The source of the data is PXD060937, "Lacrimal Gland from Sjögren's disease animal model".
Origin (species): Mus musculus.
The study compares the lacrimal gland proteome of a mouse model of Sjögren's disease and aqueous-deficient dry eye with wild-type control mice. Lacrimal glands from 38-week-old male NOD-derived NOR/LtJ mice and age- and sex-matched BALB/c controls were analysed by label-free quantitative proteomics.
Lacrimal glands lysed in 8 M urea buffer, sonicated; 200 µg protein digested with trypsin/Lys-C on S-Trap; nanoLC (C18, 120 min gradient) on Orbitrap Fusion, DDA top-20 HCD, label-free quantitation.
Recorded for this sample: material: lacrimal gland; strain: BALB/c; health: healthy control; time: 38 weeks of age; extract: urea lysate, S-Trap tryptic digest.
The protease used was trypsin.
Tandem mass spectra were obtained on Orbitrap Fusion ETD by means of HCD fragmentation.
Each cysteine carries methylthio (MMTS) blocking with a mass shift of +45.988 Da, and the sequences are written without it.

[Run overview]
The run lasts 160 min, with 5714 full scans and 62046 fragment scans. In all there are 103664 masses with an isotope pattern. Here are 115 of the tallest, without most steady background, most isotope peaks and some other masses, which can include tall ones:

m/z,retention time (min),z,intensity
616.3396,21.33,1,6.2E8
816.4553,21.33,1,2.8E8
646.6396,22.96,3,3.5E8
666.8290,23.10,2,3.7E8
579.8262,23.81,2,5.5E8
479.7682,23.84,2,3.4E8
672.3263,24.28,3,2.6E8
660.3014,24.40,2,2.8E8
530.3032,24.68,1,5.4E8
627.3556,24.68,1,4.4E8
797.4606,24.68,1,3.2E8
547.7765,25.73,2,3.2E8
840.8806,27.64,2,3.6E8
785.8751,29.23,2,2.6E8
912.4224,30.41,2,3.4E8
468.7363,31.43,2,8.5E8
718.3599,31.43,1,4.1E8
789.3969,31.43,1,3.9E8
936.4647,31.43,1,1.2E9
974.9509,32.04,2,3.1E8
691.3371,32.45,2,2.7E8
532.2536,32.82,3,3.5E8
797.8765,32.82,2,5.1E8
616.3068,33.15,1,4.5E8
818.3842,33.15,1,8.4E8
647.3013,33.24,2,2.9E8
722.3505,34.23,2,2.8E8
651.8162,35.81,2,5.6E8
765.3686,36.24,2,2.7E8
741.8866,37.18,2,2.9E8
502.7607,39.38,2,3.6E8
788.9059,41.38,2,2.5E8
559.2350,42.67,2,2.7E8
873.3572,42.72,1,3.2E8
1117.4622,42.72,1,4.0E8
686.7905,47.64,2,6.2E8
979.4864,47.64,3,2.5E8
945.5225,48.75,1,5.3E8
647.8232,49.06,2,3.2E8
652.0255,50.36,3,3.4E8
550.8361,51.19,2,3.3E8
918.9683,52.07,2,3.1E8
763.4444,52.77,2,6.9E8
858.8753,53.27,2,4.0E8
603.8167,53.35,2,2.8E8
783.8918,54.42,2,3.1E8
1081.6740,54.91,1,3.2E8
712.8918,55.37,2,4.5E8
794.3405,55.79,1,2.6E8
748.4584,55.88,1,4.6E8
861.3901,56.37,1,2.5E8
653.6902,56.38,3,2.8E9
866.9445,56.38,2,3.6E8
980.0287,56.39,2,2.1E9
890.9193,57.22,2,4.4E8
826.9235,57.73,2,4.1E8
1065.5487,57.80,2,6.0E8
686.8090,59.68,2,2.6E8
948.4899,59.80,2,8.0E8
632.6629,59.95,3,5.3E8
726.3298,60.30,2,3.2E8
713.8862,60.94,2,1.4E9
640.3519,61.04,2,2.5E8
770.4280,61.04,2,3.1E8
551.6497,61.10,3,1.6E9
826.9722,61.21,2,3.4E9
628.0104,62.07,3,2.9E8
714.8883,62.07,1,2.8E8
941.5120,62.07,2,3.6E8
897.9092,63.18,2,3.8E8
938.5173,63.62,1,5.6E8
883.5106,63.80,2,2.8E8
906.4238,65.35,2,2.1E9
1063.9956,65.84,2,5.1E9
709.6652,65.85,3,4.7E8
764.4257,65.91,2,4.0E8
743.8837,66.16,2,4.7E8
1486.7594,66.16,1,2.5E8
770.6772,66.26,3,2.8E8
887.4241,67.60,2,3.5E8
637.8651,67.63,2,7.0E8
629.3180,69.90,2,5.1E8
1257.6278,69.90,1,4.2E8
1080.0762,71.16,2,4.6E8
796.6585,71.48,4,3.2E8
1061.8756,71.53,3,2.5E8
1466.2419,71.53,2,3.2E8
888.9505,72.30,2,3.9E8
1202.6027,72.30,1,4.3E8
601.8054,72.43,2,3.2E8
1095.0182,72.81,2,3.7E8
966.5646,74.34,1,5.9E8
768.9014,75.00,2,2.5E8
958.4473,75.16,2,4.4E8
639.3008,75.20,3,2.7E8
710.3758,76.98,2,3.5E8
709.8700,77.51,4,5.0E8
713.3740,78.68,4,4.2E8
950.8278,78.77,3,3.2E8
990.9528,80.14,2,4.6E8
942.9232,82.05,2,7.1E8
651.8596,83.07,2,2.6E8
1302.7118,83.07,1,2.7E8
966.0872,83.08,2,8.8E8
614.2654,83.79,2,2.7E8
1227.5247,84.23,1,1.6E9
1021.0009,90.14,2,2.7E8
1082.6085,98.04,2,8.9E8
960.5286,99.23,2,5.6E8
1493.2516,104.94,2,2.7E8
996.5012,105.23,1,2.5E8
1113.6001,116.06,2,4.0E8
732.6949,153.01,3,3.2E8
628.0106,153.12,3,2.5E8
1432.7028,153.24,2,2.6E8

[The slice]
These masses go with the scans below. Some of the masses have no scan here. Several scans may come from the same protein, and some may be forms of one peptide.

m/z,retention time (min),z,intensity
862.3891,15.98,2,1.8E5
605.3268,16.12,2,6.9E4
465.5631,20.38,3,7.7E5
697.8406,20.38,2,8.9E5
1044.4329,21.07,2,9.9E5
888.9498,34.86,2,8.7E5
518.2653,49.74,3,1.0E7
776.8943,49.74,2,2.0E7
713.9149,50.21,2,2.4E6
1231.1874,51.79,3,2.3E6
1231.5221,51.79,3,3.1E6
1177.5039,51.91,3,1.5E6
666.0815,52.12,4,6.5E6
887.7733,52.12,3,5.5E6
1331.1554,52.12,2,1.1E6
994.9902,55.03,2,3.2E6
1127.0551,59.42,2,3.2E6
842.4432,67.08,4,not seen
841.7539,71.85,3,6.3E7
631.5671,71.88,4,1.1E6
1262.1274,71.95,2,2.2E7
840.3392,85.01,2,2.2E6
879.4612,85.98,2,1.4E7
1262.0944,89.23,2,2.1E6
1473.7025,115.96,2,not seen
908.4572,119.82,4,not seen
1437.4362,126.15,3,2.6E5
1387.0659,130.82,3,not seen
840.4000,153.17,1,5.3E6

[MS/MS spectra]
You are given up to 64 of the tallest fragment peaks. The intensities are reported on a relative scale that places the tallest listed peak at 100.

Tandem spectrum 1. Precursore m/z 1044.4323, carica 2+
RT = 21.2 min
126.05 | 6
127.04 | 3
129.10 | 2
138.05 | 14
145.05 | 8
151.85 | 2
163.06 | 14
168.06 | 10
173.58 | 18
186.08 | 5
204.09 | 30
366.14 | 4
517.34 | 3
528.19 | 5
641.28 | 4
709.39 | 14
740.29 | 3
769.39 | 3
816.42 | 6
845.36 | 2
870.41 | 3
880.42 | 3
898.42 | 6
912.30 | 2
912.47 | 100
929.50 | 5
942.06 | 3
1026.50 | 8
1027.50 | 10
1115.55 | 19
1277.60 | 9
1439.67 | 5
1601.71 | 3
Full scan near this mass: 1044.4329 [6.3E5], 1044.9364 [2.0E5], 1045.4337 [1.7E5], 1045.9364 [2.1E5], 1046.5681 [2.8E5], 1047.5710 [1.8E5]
Fragment assignments:
mz,ion
912.47,y8
129.10,y1-H2O
Assignment: KCQMM[+15.9949]FTDEDATVNHQK
How sure: 15%
Alternative assignments: KCQM[+15.9949]MFTDEDATVNHQK, 15%
The doubt is over which residue is modified.
Source protein: Zinc finger homeobox protein 4 (Zfhx4, Q9JJN2), if the peptide is right

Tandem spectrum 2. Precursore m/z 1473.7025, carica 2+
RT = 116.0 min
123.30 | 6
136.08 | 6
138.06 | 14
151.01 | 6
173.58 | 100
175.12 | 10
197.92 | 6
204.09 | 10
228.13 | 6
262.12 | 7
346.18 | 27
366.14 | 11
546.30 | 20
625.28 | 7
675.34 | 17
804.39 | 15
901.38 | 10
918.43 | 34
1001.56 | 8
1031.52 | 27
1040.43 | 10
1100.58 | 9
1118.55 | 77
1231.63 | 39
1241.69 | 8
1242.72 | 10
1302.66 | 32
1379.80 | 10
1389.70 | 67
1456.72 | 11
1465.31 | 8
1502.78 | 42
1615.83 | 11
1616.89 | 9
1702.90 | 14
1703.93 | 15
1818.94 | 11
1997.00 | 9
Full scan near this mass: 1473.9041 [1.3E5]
Fragment assignments:
mz,ion
175.12,y1
346.18,y3
546.30,y5
675.34,y6
804.39,y7
918.43,y8
1031.52,y9
1118.55,y10
1231.63,y11
1302.66,y12
1389.70,y13
1502.78,y14
1702.90,y16
262.12,b3
901.38,b8
228.13,internal LN
136.08,immonium Y
Assignment: GFGYAEFEDLDSLLSALSLNEESLGNR
How sure: 99%
Source protein: Eukaryotic translation initiation factor 4B (Eif4b, Q8BGD9)

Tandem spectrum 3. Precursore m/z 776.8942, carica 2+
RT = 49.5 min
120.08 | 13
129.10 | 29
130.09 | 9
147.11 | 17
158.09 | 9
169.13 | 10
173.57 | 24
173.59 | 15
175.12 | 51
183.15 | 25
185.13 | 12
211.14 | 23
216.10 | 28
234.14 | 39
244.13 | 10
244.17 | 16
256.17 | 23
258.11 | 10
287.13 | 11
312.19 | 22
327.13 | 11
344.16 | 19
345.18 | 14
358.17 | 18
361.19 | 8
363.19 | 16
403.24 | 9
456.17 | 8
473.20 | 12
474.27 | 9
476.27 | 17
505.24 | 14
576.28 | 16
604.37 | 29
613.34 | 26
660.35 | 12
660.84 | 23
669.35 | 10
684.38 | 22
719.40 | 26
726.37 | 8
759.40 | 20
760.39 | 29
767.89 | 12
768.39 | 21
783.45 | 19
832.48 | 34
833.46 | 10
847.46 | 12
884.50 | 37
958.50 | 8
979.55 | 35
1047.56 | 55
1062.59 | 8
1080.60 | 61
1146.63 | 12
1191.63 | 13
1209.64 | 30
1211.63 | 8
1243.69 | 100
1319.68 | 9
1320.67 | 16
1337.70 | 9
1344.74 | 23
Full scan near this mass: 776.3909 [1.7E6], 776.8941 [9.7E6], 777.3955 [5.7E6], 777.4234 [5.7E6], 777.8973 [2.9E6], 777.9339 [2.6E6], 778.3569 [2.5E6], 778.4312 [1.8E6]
Fragment assignments:
mz,ion
147.11,y1
234.14,y2
363.19,y3
476.27,y4
604.37,y5
719.40,y6
832.48,y7
979.55,y8
1080.60,y9
1209.64,y10
1337.70,y11
669.35,y11^2+
726.37,y12^2+
216.10,b2
344.16,b3
473.20,b4
129.10,y1-H2O
130.09,y1-NH3
345.18,y3-H2O
1062.59,y9-H2O
1191.63,y10-H2O
1319.68,y11-H2O
1320.67,y11-NH3
660.35,y11-H2O^2+
660.84,y11-NH3^2+
327.13,b3-NH3
456.17,b4-NH3
767.89,prec-H2O^2+
768.39,prec-NH3^2+
244.13,internal DK
258.11,internal QE
120.08,immonium F
Assignment: TNQETFLDKIESK
How sure: 99%
Source protein: Exocrine gland secreted peptide 6 (Esp6, A0A3B2WD20)

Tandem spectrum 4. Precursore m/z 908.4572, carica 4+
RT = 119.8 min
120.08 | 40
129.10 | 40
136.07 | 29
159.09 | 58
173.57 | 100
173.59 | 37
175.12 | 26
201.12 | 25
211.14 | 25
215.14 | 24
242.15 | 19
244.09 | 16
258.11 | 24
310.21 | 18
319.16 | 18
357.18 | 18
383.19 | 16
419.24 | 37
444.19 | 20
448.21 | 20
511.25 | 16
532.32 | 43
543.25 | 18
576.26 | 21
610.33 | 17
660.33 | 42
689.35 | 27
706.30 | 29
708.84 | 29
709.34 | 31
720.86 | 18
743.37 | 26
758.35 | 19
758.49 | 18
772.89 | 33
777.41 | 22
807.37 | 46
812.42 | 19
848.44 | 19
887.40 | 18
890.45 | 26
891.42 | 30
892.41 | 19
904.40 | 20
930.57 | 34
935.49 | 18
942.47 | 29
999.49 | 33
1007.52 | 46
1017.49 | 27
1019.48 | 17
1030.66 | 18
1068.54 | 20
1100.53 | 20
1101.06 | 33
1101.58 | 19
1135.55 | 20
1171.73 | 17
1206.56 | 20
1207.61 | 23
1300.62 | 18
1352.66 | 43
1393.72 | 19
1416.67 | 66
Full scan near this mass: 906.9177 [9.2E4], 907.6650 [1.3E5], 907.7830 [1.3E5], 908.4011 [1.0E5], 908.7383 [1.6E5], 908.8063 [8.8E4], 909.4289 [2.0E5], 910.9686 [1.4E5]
Fragment assignments:
mz,ion
175.12,y1
660.33,y5
807.37,y6
1206.56,y10
1416.67,y12
708.84,y12^2+
772.89,y13^2+
1007.52,y17^2+
1207.61,y20^2+
848.44,y21^3+
904.40,b8
1017.49,b9
743.37,y6-CH4SO
383.19,b4-H2O
758.35,b7-H2O
887.40,b8-NH3
999.49,b9-H2O
1300.62,b12-H2O
215.14,a2
357.18,internal IDQ
444.19,internal WEQ
543.25,internal WEQV
159.09,immonium W
709.34,y12^2+ isotope
Assignment: EIGTM[+15.9949]IDQIAETLWEQVLKPLGDNLM[+15.9949]EENIR
How sure: 90%
Source protein: Atlastin-2 (Atl2, Q6PA06)

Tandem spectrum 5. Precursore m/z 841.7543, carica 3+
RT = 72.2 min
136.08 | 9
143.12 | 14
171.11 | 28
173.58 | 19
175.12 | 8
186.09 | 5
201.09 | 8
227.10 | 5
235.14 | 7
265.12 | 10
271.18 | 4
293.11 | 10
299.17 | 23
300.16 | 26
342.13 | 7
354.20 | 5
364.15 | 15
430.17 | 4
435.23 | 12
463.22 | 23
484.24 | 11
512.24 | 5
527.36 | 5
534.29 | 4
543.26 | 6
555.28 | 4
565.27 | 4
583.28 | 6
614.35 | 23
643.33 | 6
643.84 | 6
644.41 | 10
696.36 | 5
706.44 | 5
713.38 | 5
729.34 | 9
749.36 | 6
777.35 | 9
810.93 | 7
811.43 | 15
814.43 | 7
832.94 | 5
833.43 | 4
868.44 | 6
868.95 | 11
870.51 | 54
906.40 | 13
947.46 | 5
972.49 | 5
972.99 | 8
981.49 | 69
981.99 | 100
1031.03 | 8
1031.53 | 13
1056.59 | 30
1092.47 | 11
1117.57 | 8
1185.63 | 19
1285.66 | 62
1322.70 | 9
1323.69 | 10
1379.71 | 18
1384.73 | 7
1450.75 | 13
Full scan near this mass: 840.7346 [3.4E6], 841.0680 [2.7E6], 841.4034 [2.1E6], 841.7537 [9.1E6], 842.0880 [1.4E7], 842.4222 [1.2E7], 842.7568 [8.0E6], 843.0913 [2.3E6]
Fragment assignments:
mz,ion
175.12,y1
644.41,y6
870.51,y8
1056.59,y9
1185.63,y10
1322.70,y11
1379.71,y12
1450.75,y13
810.93,y15^2+
868.44,y16^2+
981.49,y18^2+
1031.03,y19^2+
171.11,b2
300.16,b3
463.22,b4
271.18,y2-NH3
972.49,y18-H2O^2+
972.99,y18-NH3^2+
143.12,a2
435.23,a4
201.09,internal AE
227.10,internal PE
265.12,internal EY-CO
293.11,internal EY
342.13,internal PED
364.15,internal AEY
484.24,internal PEGSL
512.24,internal PEDGL
583.28,internal PEDGLA
136.08,immonium Y
868.95,y16^2+ isotope
981.99,y18^2+ isotope
1031.53,y19^2+ isotope
1323.69,y11 isotope
Assignment: VAEYVPEDGLAGHEWPEGSLVLR
How sure: 99%
Source protein: Exocrine gland secreted peptide 6 (Esp6, A0A3B2WD20)
Likely also present: QGIVPAGLTENELWR (2+, m/z 841.95): b2 186.09, b3 299.17, y7 947.46, y9 1117.57, y11 1285.66, y12 1384.73

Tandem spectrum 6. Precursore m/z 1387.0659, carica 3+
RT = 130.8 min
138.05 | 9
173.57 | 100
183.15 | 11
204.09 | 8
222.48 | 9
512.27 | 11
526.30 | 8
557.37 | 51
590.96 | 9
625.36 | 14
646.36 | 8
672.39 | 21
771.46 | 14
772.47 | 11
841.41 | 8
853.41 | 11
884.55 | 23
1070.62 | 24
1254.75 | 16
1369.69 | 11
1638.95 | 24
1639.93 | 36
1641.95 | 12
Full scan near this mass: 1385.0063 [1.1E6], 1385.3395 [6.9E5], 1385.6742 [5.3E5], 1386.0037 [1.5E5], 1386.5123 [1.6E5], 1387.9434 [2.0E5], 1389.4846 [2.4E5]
Fragment assignments:
mz,ion
557.37,y5
672.39,y6
771.46,y7
884.55,y8
1070.62,y9
1254.75,y11
1638.95,y15
512.27,b5
625.36,b6
Assignment: VSDPLIGGTYM[+15.9949]TLLNTVSNLGGNWPSTVALWLVDPLTVK with an M+1 precursor
How sure: 45%
Alternative assignments: VSDPLIGGTYMTLLNTVSNLGGNW[+15.9949]PSTVALWLVDPLTVK with an M+1 precursor, 10%
The doubt is over which residue is modified.
Source protein: Acetyl-coenzyme A transporter 1 (Slc33a1, Q99J27), if the peptide is right

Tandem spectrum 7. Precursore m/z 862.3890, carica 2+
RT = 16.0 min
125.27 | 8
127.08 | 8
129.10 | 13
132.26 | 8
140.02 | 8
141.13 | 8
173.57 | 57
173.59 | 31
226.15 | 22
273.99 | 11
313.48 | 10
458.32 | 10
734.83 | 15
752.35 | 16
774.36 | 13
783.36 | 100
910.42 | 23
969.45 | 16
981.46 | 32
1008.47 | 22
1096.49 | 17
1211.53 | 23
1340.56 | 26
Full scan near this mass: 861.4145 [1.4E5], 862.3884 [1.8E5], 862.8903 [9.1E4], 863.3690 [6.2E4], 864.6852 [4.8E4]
Fragment assignments:
mz,ion
752.35,y7
910.42,y9
981.46,y10
1096.49,y11
1211.53,y12
1340.56,y13
734.83,y14^2+
783.36,y15^2+
774.36,y15-H2O^2+
226.15,internal PK
Assignment: SAPKEDDASASTSQSSR
How sure: 99%
Source protein: Eukaryotic translation initiation factor 4B (Eif4b, Q8BGD9)

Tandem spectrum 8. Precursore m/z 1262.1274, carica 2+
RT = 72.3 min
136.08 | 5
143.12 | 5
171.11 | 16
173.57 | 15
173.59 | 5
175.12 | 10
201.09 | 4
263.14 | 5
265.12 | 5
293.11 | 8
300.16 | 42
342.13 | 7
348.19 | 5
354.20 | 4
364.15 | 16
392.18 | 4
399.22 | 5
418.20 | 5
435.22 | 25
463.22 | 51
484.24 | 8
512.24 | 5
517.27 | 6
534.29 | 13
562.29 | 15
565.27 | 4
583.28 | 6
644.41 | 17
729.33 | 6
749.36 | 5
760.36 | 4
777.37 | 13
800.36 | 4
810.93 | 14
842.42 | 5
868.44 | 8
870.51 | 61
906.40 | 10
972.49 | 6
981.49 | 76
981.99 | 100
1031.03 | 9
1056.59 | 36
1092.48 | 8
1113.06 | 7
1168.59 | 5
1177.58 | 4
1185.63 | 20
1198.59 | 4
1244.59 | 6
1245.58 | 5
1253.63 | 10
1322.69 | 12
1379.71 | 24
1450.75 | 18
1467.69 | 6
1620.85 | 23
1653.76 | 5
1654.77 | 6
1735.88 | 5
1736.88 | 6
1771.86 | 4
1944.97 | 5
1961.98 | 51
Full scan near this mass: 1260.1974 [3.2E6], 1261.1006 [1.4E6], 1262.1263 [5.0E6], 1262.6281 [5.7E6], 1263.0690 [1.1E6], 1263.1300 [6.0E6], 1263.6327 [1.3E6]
The same neutral mass as scan 5, at another charge and at about the same time. The peaks in common include that scan's y10, y11, y12, y13, y15^2+, y16^2+, y18^2+ and y19^2+.
Fragment assignments:
mz,ion
175.12,y1
644.41,y6
870.51,y8
1056.59,y9
1185.63,y10
1322.69,y11
1379.71,y12
1450.75,y13
1620.85,y15
810.93,y15^2+
1735.88,y16
868.44,y16^2+
1961.98,y18
981.49,y18^2+
1031.03,y19^2+
171.11,b2
300.16,b3
463.22,b4
562.29,b5
1467.69,b14
1653.76,b15
972.49,y18-H2O^2+
143.12,a2
435.22,a4
534.29,a5
201.09,internal AE
263.14,internal YV
265.12,internal EY-CO
293.11,internal EY
342.13,internal PED
364.15,internal AEY
392.18,internal EYV
484.24,internal PEGSL
512.24,internal PEDGL
583.28,internal PEDGLA
136.08,immonium Y
981.99,y18^2+ isotope
1654.77,b15 isotope
1736.88,y16 isotope
Assignment: VAEYVPEDGLAGHEWPEGSLVLR
How sure: 99%
Source protein: Exocrine gland secreted peptide 6 (Esp6, A0A3B2WD20)

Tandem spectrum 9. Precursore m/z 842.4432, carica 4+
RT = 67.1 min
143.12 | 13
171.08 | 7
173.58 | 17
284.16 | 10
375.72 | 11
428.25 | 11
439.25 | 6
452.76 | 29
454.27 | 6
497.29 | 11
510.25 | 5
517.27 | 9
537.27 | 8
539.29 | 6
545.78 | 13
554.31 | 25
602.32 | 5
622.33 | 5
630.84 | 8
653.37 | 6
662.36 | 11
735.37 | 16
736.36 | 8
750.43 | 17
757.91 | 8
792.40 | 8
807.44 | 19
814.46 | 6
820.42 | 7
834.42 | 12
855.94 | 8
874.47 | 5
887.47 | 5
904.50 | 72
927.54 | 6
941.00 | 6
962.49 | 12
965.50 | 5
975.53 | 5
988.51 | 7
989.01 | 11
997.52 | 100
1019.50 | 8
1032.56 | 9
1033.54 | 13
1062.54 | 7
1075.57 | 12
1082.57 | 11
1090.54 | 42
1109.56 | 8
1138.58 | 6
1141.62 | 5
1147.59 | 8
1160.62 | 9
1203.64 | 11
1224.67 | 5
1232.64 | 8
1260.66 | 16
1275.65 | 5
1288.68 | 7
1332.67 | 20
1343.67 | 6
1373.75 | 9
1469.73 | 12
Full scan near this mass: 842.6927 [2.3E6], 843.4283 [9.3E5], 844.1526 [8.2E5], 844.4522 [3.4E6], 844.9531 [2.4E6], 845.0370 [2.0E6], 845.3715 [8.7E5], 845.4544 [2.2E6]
Fragment assignments: none
Assignment: no reliable match

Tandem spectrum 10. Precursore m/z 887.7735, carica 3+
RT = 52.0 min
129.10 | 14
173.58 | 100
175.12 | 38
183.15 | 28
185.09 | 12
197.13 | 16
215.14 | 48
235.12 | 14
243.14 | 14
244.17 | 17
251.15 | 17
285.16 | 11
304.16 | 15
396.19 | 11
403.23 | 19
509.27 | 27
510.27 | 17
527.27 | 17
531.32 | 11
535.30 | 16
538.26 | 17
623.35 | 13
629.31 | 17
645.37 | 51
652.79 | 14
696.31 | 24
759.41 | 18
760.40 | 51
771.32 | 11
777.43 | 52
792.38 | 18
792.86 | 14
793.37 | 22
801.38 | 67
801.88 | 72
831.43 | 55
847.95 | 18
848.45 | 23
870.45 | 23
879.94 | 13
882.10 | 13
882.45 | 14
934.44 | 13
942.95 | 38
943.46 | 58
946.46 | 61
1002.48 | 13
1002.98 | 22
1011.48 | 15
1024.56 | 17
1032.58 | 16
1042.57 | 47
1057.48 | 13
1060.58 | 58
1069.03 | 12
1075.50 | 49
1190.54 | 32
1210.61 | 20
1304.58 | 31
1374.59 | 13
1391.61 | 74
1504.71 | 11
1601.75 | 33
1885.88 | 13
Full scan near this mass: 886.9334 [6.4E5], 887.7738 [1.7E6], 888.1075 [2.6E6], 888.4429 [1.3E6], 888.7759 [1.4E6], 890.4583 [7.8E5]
Fragment assignments:
mz,ion
175.12,y1
304.16,y2
403.23,y3
531.32,y4
645.37,y5
760.40,y6
831.43,y7
946.46,y8
1075.50,y9
538.26,y9^2+
1190.54,y10
1304.58,y11
652.79,y11^2+
1391.61,y12
696.31,y12^2+
1504.71,y13
1601.75,y14
801.38,y14^2+
942.95,y17^2+
1011.48,y18^2+
243.14,b2
777.43,b7
1060.58,b10
1057.48,y9-H2O
1374.59,y12-NH3
792.38,y14-H2O^2+
792.86,y14-NH3^2+
934.44,y17-NH3^2+
1002.48,y18-H2O^2+
1002.98,y18-NH3^2+
396.19,b4-H2O
509.27,b5-H2O
623.35,b6-NH3
759.41,b7-H2O
1042.57,b10-H2O
215.14,a2
1032.58,a10
882.10,prec-NH3^3+
185.09,internal PS
197.13,internal VP
235.12,internal HP
251.15,internal LH
285.16,internal IGN
793.37,y14-NH3^2+ isotope
801.88,y14^2+ isotope
943.46,y17^2+ isotope
Assignment: EIGNLLHPSVPISNDEDADNKVER
How sure: 99%
Source protein: Serine--tRNA ligase, cytoplasmic (Sars1, P26638)

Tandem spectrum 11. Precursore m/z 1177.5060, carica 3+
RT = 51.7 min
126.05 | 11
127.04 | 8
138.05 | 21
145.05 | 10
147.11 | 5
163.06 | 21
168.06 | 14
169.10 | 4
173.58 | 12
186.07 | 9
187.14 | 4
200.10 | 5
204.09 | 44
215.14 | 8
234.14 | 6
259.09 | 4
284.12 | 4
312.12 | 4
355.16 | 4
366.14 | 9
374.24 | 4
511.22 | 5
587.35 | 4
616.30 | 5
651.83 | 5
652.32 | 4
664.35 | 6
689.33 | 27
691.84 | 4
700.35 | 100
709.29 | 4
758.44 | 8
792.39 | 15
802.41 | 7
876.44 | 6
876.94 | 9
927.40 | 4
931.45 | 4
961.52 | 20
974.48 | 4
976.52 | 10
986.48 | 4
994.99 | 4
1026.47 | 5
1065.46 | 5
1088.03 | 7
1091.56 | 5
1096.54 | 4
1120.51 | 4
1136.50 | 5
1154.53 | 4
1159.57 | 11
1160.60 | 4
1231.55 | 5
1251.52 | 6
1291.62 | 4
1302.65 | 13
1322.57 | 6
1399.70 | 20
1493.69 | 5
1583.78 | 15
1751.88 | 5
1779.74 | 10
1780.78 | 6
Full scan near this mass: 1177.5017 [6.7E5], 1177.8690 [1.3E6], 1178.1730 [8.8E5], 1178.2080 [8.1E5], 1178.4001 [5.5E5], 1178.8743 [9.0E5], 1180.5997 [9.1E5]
Fragment assignments:
mz,ion
147.11,y1
234.14,y2
758.44,y7
215.14,b2
700.35,b6
1231.55,b11
1399.70,y13-H2O
187.14,a2
138.05,ox HexNAc fragment
168.06,ox HexNAc-2H2O
186.07,ox HexNAc-H2O
204.09,ox HexNAc
366.14,ox HexHexNAc
994.99,Y0^2+
1096.54,Y1^2+
Assignment: TLLEDQSNSDQPSLN[+1540.5285]LSK with an M+1 precursor
How sure: 90%
Source protein: Exocrine gland secreted peptide 6 (Esp6, A0A3B2WD20)

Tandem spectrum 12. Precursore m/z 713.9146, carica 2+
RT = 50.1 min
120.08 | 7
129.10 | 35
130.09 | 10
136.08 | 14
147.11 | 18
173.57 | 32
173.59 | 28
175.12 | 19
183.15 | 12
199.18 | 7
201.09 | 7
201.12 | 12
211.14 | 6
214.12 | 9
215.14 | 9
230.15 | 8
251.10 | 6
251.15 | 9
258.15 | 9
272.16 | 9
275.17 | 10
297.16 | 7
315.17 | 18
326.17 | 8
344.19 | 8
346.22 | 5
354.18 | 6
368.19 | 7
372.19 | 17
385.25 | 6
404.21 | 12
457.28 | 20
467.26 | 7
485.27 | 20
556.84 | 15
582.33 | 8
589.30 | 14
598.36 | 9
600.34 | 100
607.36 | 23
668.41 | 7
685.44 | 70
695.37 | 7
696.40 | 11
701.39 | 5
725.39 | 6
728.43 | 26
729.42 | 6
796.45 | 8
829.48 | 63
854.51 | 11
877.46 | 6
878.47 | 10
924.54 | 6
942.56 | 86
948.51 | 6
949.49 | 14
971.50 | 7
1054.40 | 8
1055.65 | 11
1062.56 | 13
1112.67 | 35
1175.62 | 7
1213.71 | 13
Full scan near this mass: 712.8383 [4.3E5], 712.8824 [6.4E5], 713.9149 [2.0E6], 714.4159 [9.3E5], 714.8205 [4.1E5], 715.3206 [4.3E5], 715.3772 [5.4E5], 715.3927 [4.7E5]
Fragment assignments:
mz,ion
147.11,y1
275.17,y3
404.21,y4
600.34,y6
728.43,y7
829.48,y8
942.56,y9
1055.65,y10
1112.67,y11
556.84,y11^2+
1213.71,y12
607.36,y12^2+
214.12,b3
315.17,b4
372.19,b5
485.27,b6
598.36,b7
924.54,b10
129.10,y1-H2O
130.09,y1-NH3
201.12,y2-NH3
258.15,y3-NH3
582.33,y6-H2O
297.16,b4-H2O
354.18,b5-H2O
467.26,b6-H2O
344.19,a5
457.28,a6
215.14,internal IT
272.16,internal TGI
326.17,internal PVE
Assignment: GGVTGIITKPVEGAK
How sure: 99%
Source protein: Intermembrane lipid transfer protein VPS13C (Vps13c, Q8BX70)

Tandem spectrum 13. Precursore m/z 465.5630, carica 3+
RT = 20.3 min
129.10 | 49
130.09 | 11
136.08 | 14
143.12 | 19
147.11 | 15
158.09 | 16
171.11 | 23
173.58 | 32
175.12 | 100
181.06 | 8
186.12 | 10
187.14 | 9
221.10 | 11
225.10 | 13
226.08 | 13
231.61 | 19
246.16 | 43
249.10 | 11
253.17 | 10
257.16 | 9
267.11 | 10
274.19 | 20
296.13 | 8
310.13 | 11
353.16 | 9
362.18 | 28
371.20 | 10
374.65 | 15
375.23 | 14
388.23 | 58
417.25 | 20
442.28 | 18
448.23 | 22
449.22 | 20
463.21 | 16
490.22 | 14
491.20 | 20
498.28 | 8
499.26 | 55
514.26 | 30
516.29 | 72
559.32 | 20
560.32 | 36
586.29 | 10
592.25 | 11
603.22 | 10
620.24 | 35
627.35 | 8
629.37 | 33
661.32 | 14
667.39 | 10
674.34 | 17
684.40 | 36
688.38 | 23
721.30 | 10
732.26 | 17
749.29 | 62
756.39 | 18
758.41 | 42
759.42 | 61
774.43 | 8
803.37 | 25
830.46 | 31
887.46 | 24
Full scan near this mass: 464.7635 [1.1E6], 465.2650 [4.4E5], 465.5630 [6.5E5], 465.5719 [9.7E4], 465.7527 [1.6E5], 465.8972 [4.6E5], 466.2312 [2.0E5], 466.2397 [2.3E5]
Fragment assignments:
mz,ion
175.12,y1
274.19,y2
388.23,y3
516.29,y4
629.37,y5
758.41,y6
887.46,y7
158.09,y1-NH3
257.16,y2-NH3
371.20,y3-NH3
498.28,y4-H2O
499.26,y4-NH3
225.10,b2-H2O
226.08,b2-NH3
353.16,b3-H2O
490.22,b4-H2O
491.20,b4-NH3
620.24,b5-NH3
310.13,b5-H2O^2+
749.29,b6-NH3
374.65,b6-H2O^2+
249.10,internal HE-H2O
267.11,internal HE
Assignment: QNQHEELQNVR
How sure: 99%
Source protein: Atlastin-2 (Atl2, Q6PA06)

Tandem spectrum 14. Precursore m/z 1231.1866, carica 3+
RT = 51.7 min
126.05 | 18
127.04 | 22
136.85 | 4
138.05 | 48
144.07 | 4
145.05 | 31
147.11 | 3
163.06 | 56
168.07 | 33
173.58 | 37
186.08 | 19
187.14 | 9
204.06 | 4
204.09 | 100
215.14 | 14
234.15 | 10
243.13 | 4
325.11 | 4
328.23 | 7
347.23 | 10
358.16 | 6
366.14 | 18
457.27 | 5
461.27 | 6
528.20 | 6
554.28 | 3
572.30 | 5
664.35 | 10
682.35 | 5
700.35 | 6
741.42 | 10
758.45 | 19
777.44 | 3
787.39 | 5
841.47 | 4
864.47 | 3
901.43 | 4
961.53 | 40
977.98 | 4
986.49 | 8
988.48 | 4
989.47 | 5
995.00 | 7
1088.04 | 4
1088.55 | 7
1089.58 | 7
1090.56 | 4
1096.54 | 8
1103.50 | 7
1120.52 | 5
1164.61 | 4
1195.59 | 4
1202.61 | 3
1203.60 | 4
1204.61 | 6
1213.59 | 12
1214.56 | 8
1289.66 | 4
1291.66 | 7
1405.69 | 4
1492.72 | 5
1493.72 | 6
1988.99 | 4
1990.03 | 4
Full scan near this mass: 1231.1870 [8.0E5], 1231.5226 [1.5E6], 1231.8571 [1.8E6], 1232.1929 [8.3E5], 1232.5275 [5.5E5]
Fragment assignments:
mz,ion
147.11,y1
234.15,y2
347.23,y3
461.27,y4
758.45,y7
1088.55,y10
1202.61,y11
215.14,b2
328.23,b3
457.27,b4
572.30,b5
700.35,b6
787.39,b7
901.43,b8
1103.50,b10
741.42,y7-NH3
554.28,b5-H2O
682.35,b6-H2O
187.14,a2
138.05,ox HexNAc fragment
144.07,ox HexNAc fragment
168.07,ox HexNAc-2H2O
186.08,ox HexNAc-H2O
204.09,ox HexNAc
366.14,ox HexHexNAc
528.20,ox Hex2HexNAc
995.00,Y0^2+
1096.54,Y1^2+
1988.99,Y0
358.16,internal LED
Assignment: TLLEDQSNSDQPSLN[+1702.5813]LSK
How sure: 90%
Source protein: Exocrine gland secreted peptide 6 (Esp6, A0A3B2WD20)

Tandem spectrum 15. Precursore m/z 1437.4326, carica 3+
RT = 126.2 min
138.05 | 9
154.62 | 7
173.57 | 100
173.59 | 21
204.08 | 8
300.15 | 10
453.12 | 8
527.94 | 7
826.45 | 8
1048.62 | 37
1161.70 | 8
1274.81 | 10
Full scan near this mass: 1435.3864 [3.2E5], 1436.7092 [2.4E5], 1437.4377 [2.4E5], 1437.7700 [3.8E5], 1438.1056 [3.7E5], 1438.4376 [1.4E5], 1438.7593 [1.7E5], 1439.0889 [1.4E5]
Fragment assignments:
mz,ion
1048.62,y9
1161.70,y10
1274.81,y11
300.15,b3
Assignment: AEVLNPMINSVFLEGSNSTTYVQDALQLLLPVLQVSHIR with an M+1 precursor
How sure: 55%
Source protein: Protein Noxp20 (Fam114a1, Q9D281), if the peptide is right

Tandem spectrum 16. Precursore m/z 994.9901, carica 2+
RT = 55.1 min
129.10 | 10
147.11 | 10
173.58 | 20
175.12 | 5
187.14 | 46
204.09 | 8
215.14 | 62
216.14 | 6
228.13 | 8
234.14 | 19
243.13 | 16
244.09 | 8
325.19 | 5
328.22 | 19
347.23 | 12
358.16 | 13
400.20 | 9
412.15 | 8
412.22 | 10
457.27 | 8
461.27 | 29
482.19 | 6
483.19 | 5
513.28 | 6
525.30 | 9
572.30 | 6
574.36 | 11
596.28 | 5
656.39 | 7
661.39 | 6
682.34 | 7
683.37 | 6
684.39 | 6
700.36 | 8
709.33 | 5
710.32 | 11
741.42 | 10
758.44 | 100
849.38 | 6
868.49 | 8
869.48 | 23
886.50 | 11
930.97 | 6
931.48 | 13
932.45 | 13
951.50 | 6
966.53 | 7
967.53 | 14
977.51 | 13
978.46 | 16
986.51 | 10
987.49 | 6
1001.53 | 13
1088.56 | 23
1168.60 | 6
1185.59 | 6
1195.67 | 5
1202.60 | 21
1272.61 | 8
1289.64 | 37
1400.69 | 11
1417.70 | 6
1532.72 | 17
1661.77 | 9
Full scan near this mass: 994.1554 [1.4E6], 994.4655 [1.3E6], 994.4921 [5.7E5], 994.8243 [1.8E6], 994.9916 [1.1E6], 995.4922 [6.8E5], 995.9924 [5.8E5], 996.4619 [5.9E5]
Fragment assignments:
mz,ion
147.11,y1
234.14,y2
347.23,y3
461.27,y4
574.36,y5
661.39,y6
758.44,y7
886.50,y8
1001.53,y9
1088.56,y10
1202.60,y11
1289.64,y12
1417.70,y13
1532.72,y14
1661.77,y15
215.14,b2
328.22,b3
457.27,b4
572.30,b5
700.36,b6
129.10,y1-H2O
741.42,y7-NH3
868.49,y8-H2O
869.48,y8-NH3
1185.59,y11-NH3
1272.61,y12-NH3
1400.69,y13-NH3
682.34,b6-H2O
187.14,a2
228.13,internal LN
243.13,internal LE
244.09,internal DQ
358.16,internal LED
412.22,internal PSLN
525.30,internal PSLNL
Assignment: TLLEDQSNSDQPSLNLSK
How sure: 99%
Source protein: Exocrine gland secreted peptide 6 (Esp6, A0A3B2WD20)

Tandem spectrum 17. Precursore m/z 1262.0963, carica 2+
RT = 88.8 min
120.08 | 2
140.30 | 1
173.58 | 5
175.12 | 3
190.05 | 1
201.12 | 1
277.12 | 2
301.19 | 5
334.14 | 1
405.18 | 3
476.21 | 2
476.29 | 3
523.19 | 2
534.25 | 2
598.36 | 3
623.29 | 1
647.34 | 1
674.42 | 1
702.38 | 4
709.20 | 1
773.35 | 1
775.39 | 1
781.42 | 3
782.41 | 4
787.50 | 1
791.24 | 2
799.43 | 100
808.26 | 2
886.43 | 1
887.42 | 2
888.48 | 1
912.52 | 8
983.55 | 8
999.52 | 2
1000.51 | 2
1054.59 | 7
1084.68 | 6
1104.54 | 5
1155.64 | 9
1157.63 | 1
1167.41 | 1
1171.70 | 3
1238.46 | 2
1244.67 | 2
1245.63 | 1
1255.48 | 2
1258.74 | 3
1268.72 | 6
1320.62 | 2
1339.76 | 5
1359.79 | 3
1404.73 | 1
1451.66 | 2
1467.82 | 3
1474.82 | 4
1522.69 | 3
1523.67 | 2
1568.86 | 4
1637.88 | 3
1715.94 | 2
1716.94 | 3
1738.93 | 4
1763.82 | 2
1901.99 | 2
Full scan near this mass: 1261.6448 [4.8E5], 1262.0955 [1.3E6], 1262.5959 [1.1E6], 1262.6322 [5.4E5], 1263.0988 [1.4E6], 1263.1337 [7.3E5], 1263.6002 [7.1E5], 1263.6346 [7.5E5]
Fragment assignments:
mz,ion
175.12,y1
476.29,y4
702.38,y6
799.43,y7
912.52,y8
983.55,y9
1054.59,y10
1155.64,y11
1268.72,y12
1339.76,y13
1467.82,y14
1568.86,y15
1715.94,y16
808.26,b7
1255.48,b11
781.42,y7-H2O
782.41,y7-NH3
791.24,b7-NH3
1167.41,b10-NH3
201.12,internal SL
277.12,internal EF
120.08,immonium F
1716.94,y16 isotope
Assignment: VNCSDNEFTQALTAAIPPESLTR
How sure: 99%
Source protein: MICOS complex subunit Mic60 (Immt, Q8CAQ8)

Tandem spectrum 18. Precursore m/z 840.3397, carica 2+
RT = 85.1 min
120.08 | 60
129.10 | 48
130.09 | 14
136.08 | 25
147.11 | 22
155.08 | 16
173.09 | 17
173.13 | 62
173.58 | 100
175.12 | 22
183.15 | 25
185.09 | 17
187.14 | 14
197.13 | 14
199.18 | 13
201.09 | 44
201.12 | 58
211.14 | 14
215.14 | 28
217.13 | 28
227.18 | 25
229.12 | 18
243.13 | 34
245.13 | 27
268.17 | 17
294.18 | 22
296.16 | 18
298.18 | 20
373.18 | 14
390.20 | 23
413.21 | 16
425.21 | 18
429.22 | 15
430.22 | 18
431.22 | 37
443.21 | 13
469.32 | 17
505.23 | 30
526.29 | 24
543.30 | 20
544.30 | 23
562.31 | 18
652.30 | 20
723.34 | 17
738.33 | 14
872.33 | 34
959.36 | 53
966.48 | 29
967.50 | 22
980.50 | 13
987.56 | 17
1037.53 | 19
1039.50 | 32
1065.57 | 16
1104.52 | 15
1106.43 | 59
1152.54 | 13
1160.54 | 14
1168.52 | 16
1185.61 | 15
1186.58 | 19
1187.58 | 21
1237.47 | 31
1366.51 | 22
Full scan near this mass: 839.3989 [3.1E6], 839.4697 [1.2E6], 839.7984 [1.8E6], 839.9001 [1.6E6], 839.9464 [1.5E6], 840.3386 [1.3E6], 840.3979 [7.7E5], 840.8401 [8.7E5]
Fragment assignments:
mz,ion
147.11,y1
390.20,y3
505.23,y4
652.30,y5
723.34,y6
872.33,y7
959.36,y8
1106.43,y9
1237.47,y10
1366.51,y11
201.09,b2
443.21,b4
129.10,y1-H2O
130.09,y1-NH3
373.18,y3-NH3
296.16,b3-H2O
425.21,b4-H2O
173.09,a2
120.08,immonium F
Assignment: EAIEMFSCAFDQDK
How sure: 99%
Source protein: Exocrine gland secreted peptide 6 (Esp6, A0A3B2WD20)

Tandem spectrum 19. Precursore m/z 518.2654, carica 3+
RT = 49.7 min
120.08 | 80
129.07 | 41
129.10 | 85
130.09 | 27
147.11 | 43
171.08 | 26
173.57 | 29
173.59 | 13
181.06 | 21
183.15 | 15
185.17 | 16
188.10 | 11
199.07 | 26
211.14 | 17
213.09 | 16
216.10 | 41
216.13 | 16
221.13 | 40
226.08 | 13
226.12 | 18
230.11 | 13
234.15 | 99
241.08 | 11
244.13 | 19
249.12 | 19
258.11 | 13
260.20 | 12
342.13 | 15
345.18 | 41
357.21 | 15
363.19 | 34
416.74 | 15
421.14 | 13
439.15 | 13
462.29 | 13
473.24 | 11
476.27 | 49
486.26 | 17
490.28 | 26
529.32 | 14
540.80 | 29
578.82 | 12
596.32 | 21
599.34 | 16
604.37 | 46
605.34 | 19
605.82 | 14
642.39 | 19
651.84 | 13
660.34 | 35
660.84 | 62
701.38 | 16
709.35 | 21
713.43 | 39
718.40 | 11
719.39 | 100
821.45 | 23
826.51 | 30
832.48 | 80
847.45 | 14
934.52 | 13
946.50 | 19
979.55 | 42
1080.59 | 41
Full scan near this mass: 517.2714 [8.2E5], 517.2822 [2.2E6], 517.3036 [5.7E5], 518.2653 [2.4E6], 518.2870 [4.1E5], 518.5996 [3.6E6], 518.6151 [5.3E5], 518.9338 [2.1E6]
The same neutral mass as scan 3, in a different charge state and at about the same time. Recurring here: that scan's y2, y3, y4, y5, y6, y7, y8 and y9.
Fragment assignments:
mz,ion
147.11,y1
234.15,y2
363.19,y3
476.27,y4
604.37,y5
719.39,y6
832.48,y7
416.74,y7^2+
979.55,y8
490.28,y8^2+
1080.59,y9
540.80,y9^2+
216.10,b2
129.10,y1-H2O
130.09,y1-NH3
216.13,y2-H2O
345.18,y3-H2O
701.38,y6-H2O
596.32,y10-H2O^2+
660.34,y11-H2O^2+
660.84,y11-NH3^2+
199.07,b2-NH3
188.10,a2
221.13,internal TF-CO
230.11,internal QE-CO
244.13,internal DK
249.12,internal TF
258.11,internal QE
357.21,internal LDK
486.26,internal DKIE
120.08,immonium F
Assignment: TNQETFLDKIESK
How sure: 99%
Source protein: Exocrine gland secreted peptide 6 (Esp6, A0A3B2WD20)

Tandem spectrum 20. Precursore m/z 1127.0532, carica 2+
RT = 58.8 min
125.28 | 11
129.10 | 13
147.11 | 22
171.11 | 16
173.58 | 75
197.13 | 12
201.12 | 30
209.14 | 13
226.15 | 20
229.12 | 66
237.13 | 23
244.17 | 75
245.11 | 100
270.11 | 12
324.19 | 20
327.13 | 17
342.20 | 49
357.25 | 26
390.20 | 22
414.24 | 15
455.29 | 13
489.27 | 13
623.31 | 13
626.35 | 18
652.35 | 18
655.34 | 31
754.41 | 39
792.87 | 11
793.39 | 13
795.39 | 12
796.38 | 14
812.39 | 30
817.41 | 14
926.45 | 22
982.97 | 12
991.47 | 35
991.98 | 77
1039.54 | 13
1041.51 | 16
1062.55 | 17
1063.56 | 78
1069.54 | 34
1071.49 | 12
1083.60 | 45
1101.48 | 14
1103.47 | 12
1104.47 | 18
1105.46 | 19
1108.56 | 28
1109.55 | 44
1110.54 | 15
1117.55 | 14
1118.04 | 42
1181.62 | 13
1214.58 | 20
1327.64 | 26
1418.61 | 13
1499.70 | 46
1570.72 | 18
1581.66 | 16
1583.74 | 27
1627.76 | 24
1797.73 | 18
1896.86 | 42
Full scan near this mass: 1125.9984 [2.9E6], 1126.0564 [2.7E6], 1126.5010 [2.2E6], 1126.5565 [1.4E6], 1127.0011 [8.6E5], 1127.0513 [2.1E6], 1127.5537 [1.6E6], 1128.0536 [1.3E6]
Fragment assignments:
mz,ion
147.11,y1
244.17,y2
357.25,y3
626.35,y6
754.41,y8
926.45,y10
1039.54,y11
1069.54,y22^2+
1101.48,b11
1214.58,b12
1327.64,b13
1499.70,b15
1570.72,b16
1627.76,b17
1896.86,b20
129.10,y1-H2O
226.15,y2-H2O
1118.04,prec-H2O^2+
270.11,internal PGD
324.19,internal EVL-H2O
327.13,internal GPGD
342.20,internal EVL
455.29,internal EVLL
Assignment: DSVGGEGDREVLLGDAGPGDLPK
How sure: 90%
Source protein: Acetyl-coenzyme A transporter 1 (Slc33a1, Q99J27)

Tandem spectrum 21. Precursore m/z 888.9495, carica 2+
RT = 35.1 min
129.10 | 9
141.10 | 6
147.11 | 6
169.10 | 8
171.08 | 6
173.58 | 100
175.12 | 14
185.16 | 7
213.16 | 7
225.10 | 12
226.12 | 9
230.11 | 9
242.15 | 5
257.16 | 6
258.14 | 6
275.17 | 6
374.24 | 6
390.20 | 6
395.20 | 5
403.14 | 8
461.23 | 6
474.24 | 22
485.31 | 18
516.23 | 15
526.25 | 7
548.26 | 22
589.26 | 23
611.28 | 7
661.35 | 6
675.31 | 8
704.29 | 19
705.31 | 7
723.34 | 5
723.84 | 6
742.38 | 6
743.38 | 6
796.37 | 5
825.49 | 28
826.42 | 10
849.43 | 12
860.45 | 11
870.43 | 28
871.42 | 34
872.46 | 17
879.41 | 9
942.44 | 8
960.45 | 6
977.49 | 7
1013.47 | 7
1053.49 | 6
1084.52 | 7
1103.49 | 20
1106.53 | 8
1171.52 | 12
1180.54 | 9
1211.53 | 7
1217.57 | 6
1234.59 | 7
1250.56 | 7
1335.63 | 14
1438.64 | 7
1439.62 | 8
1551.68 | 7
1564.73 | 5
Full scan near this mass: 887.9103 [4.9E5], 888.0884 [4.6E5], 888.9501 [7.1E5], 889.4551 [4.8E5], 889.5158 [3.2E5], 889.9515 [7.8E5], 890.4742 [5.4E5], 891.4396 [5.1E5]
Fragment assignments:
mz,ion
147.11,y1
275.17,y2
461.23,y4
548.26,y5
661.35,y6
849.43,y8
977.49,y9
1106.53,y10
1234.59,y11
1335.63,y12
1564.73,y14
213.16,b2
129.10,y1-H2O
258.14,y2-NH3
960.45,y9-NH3
1217.57,y11-NH3
723.34,y13-H2O^2+
723.84,y13-NH3^2+
185.16,a2
Assignment: VLTQTQEQSTISADQK
How sure: 99%
Source protein: Exocrine gland secreted peptide 6 (Esp6, A0A3B2WD20)

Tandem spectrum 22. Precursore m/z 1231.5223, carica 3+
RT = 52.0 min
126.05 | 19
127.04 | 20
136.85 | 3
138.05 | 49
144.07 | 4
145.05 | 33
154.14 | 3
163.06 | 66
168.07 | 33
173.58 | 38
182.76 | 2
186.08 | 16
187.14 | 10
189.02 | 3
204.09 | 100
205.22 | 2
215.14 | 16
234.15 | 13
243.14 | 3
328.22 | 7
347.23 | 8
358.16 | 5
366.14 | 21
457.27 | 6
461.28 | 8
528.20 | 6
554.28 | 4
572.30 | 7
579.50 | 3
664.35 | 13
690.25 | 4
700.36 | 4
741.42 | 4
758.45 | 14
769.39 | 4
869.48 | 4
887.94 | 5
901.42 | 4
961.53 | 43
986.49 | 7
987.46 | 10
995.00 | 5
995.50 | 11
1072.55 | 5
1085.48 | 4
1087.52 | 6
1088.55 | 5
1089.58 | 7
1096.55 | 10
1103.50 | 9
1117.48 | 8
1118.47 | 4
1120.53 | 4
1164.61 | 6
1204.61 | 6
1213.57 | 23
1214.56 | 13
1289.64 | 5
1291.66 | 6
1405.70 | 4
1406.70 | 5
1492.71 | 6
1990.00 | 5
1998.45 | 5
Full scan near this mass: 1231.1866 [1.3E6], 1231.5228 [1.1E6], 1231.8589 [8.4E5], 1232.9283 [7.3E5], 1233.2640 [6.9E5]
Fragment assignments:
mz,ion
234.15,y2
347.23,y3
461.28,y4
758.45,y7
1289.64,y12
887.94,y16^2+
215.14,b2
328.22,b3
457.27,b4
572.30,b5
700.36,b6
901.42,b8
1103.50,b10
741.42,y7-NH3
869.48,y8-NH3
554.28,b5-H2O
1085.48,b10-H2O
187.14,a2
138.05,ox HexNAc fragment
144.07,ox HexNAc fragment
168.07,ox HexNAc-2H2O
186.08,ox HexNAc-H2O
204.09,ox HexNAc
366.14,ox HexHexNAc
528.20,ox Hex2HexNAc
995.00,Y0^2+
1096.55,Y1^2+
243.14,internal LE
358.16,internal LED
995.50,Y0^2+ isotope
Assignment: TLLEDQSNSDQPSLN[+1702.5813]LSK with an M+1 precursor
How sure: 90%
Source protein: Exocrine gland secreted peptide 6 (Esp6, A0A3B2WD20)

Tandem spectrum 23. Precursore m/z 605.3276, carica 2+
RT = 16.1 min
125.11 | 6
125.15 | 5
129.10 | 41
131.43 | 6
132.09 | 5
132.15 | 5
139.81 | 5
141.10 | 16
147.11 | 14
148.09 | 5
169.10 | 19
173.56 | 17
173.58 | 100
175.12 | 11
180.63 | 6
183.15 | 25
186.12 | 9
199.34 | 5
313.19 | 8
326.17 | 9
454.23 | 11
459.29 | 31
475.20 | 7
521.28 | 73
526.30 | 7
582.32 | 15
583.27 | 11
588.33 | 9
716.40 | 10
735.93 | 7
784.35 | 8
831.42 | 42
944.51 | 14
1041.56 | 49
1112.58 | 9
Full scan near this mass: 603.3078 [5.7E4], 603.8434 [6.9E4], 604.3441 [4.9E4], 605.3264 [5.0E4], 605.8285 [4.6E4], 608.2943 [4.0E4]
Fragment assignments:
mz,ion
147.11,y1
459.29,y4
588.33,y5
716.40,y6
831.42,y7
944.51,y8
1041.56,y9
521.28,y9^2+
1112.58,y10
169.10,b2
129.10,y1-H2O
141.10,a2
313.19,internal PSK
326.17,internal PID
454.23,internal PIDQ
583.27,internal PIDQE
Assignment: PAPIDQEPSKK
How sure: 99%
Source protein: Serine--tRNA ligase, cytoplasmic (Sars1, P26638)

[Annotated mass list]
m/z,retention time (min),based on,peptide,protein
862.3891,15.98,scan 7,SAPKEDDASASTSQSSR,Eif4b
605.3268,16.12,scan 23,PAPIDQEPSKK,Sars1
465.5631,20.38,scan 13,QNQHEELQNVR,Atl2
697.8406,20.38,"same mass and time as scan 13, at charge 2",QNQHEELQNVR,Atl2
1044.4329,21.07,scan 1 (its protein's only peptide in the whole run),KCQMM[+15.9949]FTDEDATVNHQK (only a guess),"Zfhx4, if the peptide is right (rests on one peptide)"
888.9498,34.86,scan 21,VLTQTQEQSTISADQK,Esp6
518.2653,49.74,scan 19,TNQETFLDKIESK,Esp6
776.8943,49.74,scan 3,TNQETFLDKIESK,Esp6
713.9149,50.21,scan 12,GGVTGIITKPVEGAK,Vps13c
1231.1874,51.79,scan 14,TLLEDQSNSDQPSLN[+1702.5813]LSK,Esp6
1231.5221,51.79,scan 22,TLLEDQSNSDQPSLN[+1702.5813]LSK with an M+1 precursor,Esp6
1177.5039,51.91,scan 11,TLLEDQSNSDQPSLN[+1540.5285]LSK with an M+1 precursor,Esp6
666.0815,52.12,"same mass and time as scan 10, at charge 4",EIGNLLHPSVPISNDEDADNKVER,Sars1
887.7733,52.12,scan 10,EIGNLLHPSVPISNDEDADNKVER,Sars1
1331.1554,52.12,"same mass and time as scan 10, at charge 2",EIGNLLHPSVPISNDEDADNKVER,Sars1
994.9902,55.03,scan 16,TLLEDQSNSDQPSLNLSK,Esp6
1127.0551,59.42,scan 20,DSVGGEGDREVLLGDAGPGDLPK,Slc33a1
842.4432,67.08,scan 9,unassigned,-
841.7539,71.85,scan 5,VAEYVPEDGLAGHEWPEGSLVLR,Esp6
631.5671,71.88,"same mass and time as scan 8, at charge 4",VAEYVPEDGLAGHEWPEGSLVLR,Esp6
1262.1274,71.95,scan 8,VAEYVPEDGLAGHEWPEGSLVLR,Esp6
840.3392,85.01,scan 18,EAIEMFSCAFDQDK,Esp6
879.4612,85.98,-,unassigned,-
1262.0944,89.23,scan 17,VNCSDNEFTQALTAAIPPESLTR,Immt
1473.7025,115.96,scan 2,GFGYAEFEDLDSLLSALSLNEESLGNR,Eif4b
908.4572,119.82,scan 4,EIGTM[+15.9949]IDQIAETLWEQVLKPLGDNLM[+15.9949]EENIR,Atl2
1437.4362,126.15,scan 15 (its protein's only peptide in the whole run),AEVLNPMINSVFLEGSNSTTYVQDALQLLLPVLQVSHIR with an M+1 precursor (uncertain),"Fam114a1, if the peptide is right (rests on one peptide)"
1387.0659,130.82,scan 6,VSDPLIGGTYM[+15.9949]TLLNTVSNLGGNWPSTVALWLVDPLTVK with an M+1 precursor (only a guess),"Slc33a1, if the peptide is right"
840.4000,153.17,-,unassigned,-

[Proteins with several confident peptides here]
- Scans 2 and 7: 2 peptides of Eukaryotic translation initiation factor 4B (Eif4b, Q8BGD9). These scans cover residues 138-164 and 340-356 of its 611 residues.
- Scans 3, 5, 8, 11, 14, 16, 18, 19, 21 and 22: 5 peptides of Exocrine gland secreted peptide 6 (Esp6, A0A3B2WD20). These scans cover residues 44-72, 82-113 and 128-150 of its 156 residues.
- Scans 4 and 13: 2 peptides of Atlastin-2 (Atl2, Q6PA06). These scans cover residues 271-281 and 529-559 of its 583 residues.
- Scans 10 and 23: 2 peptides of Serine--tRNA ligase, cytoplasmic (Sars1, P26638). These scans cover residues 134-157 and 473-483 of its 512 residues.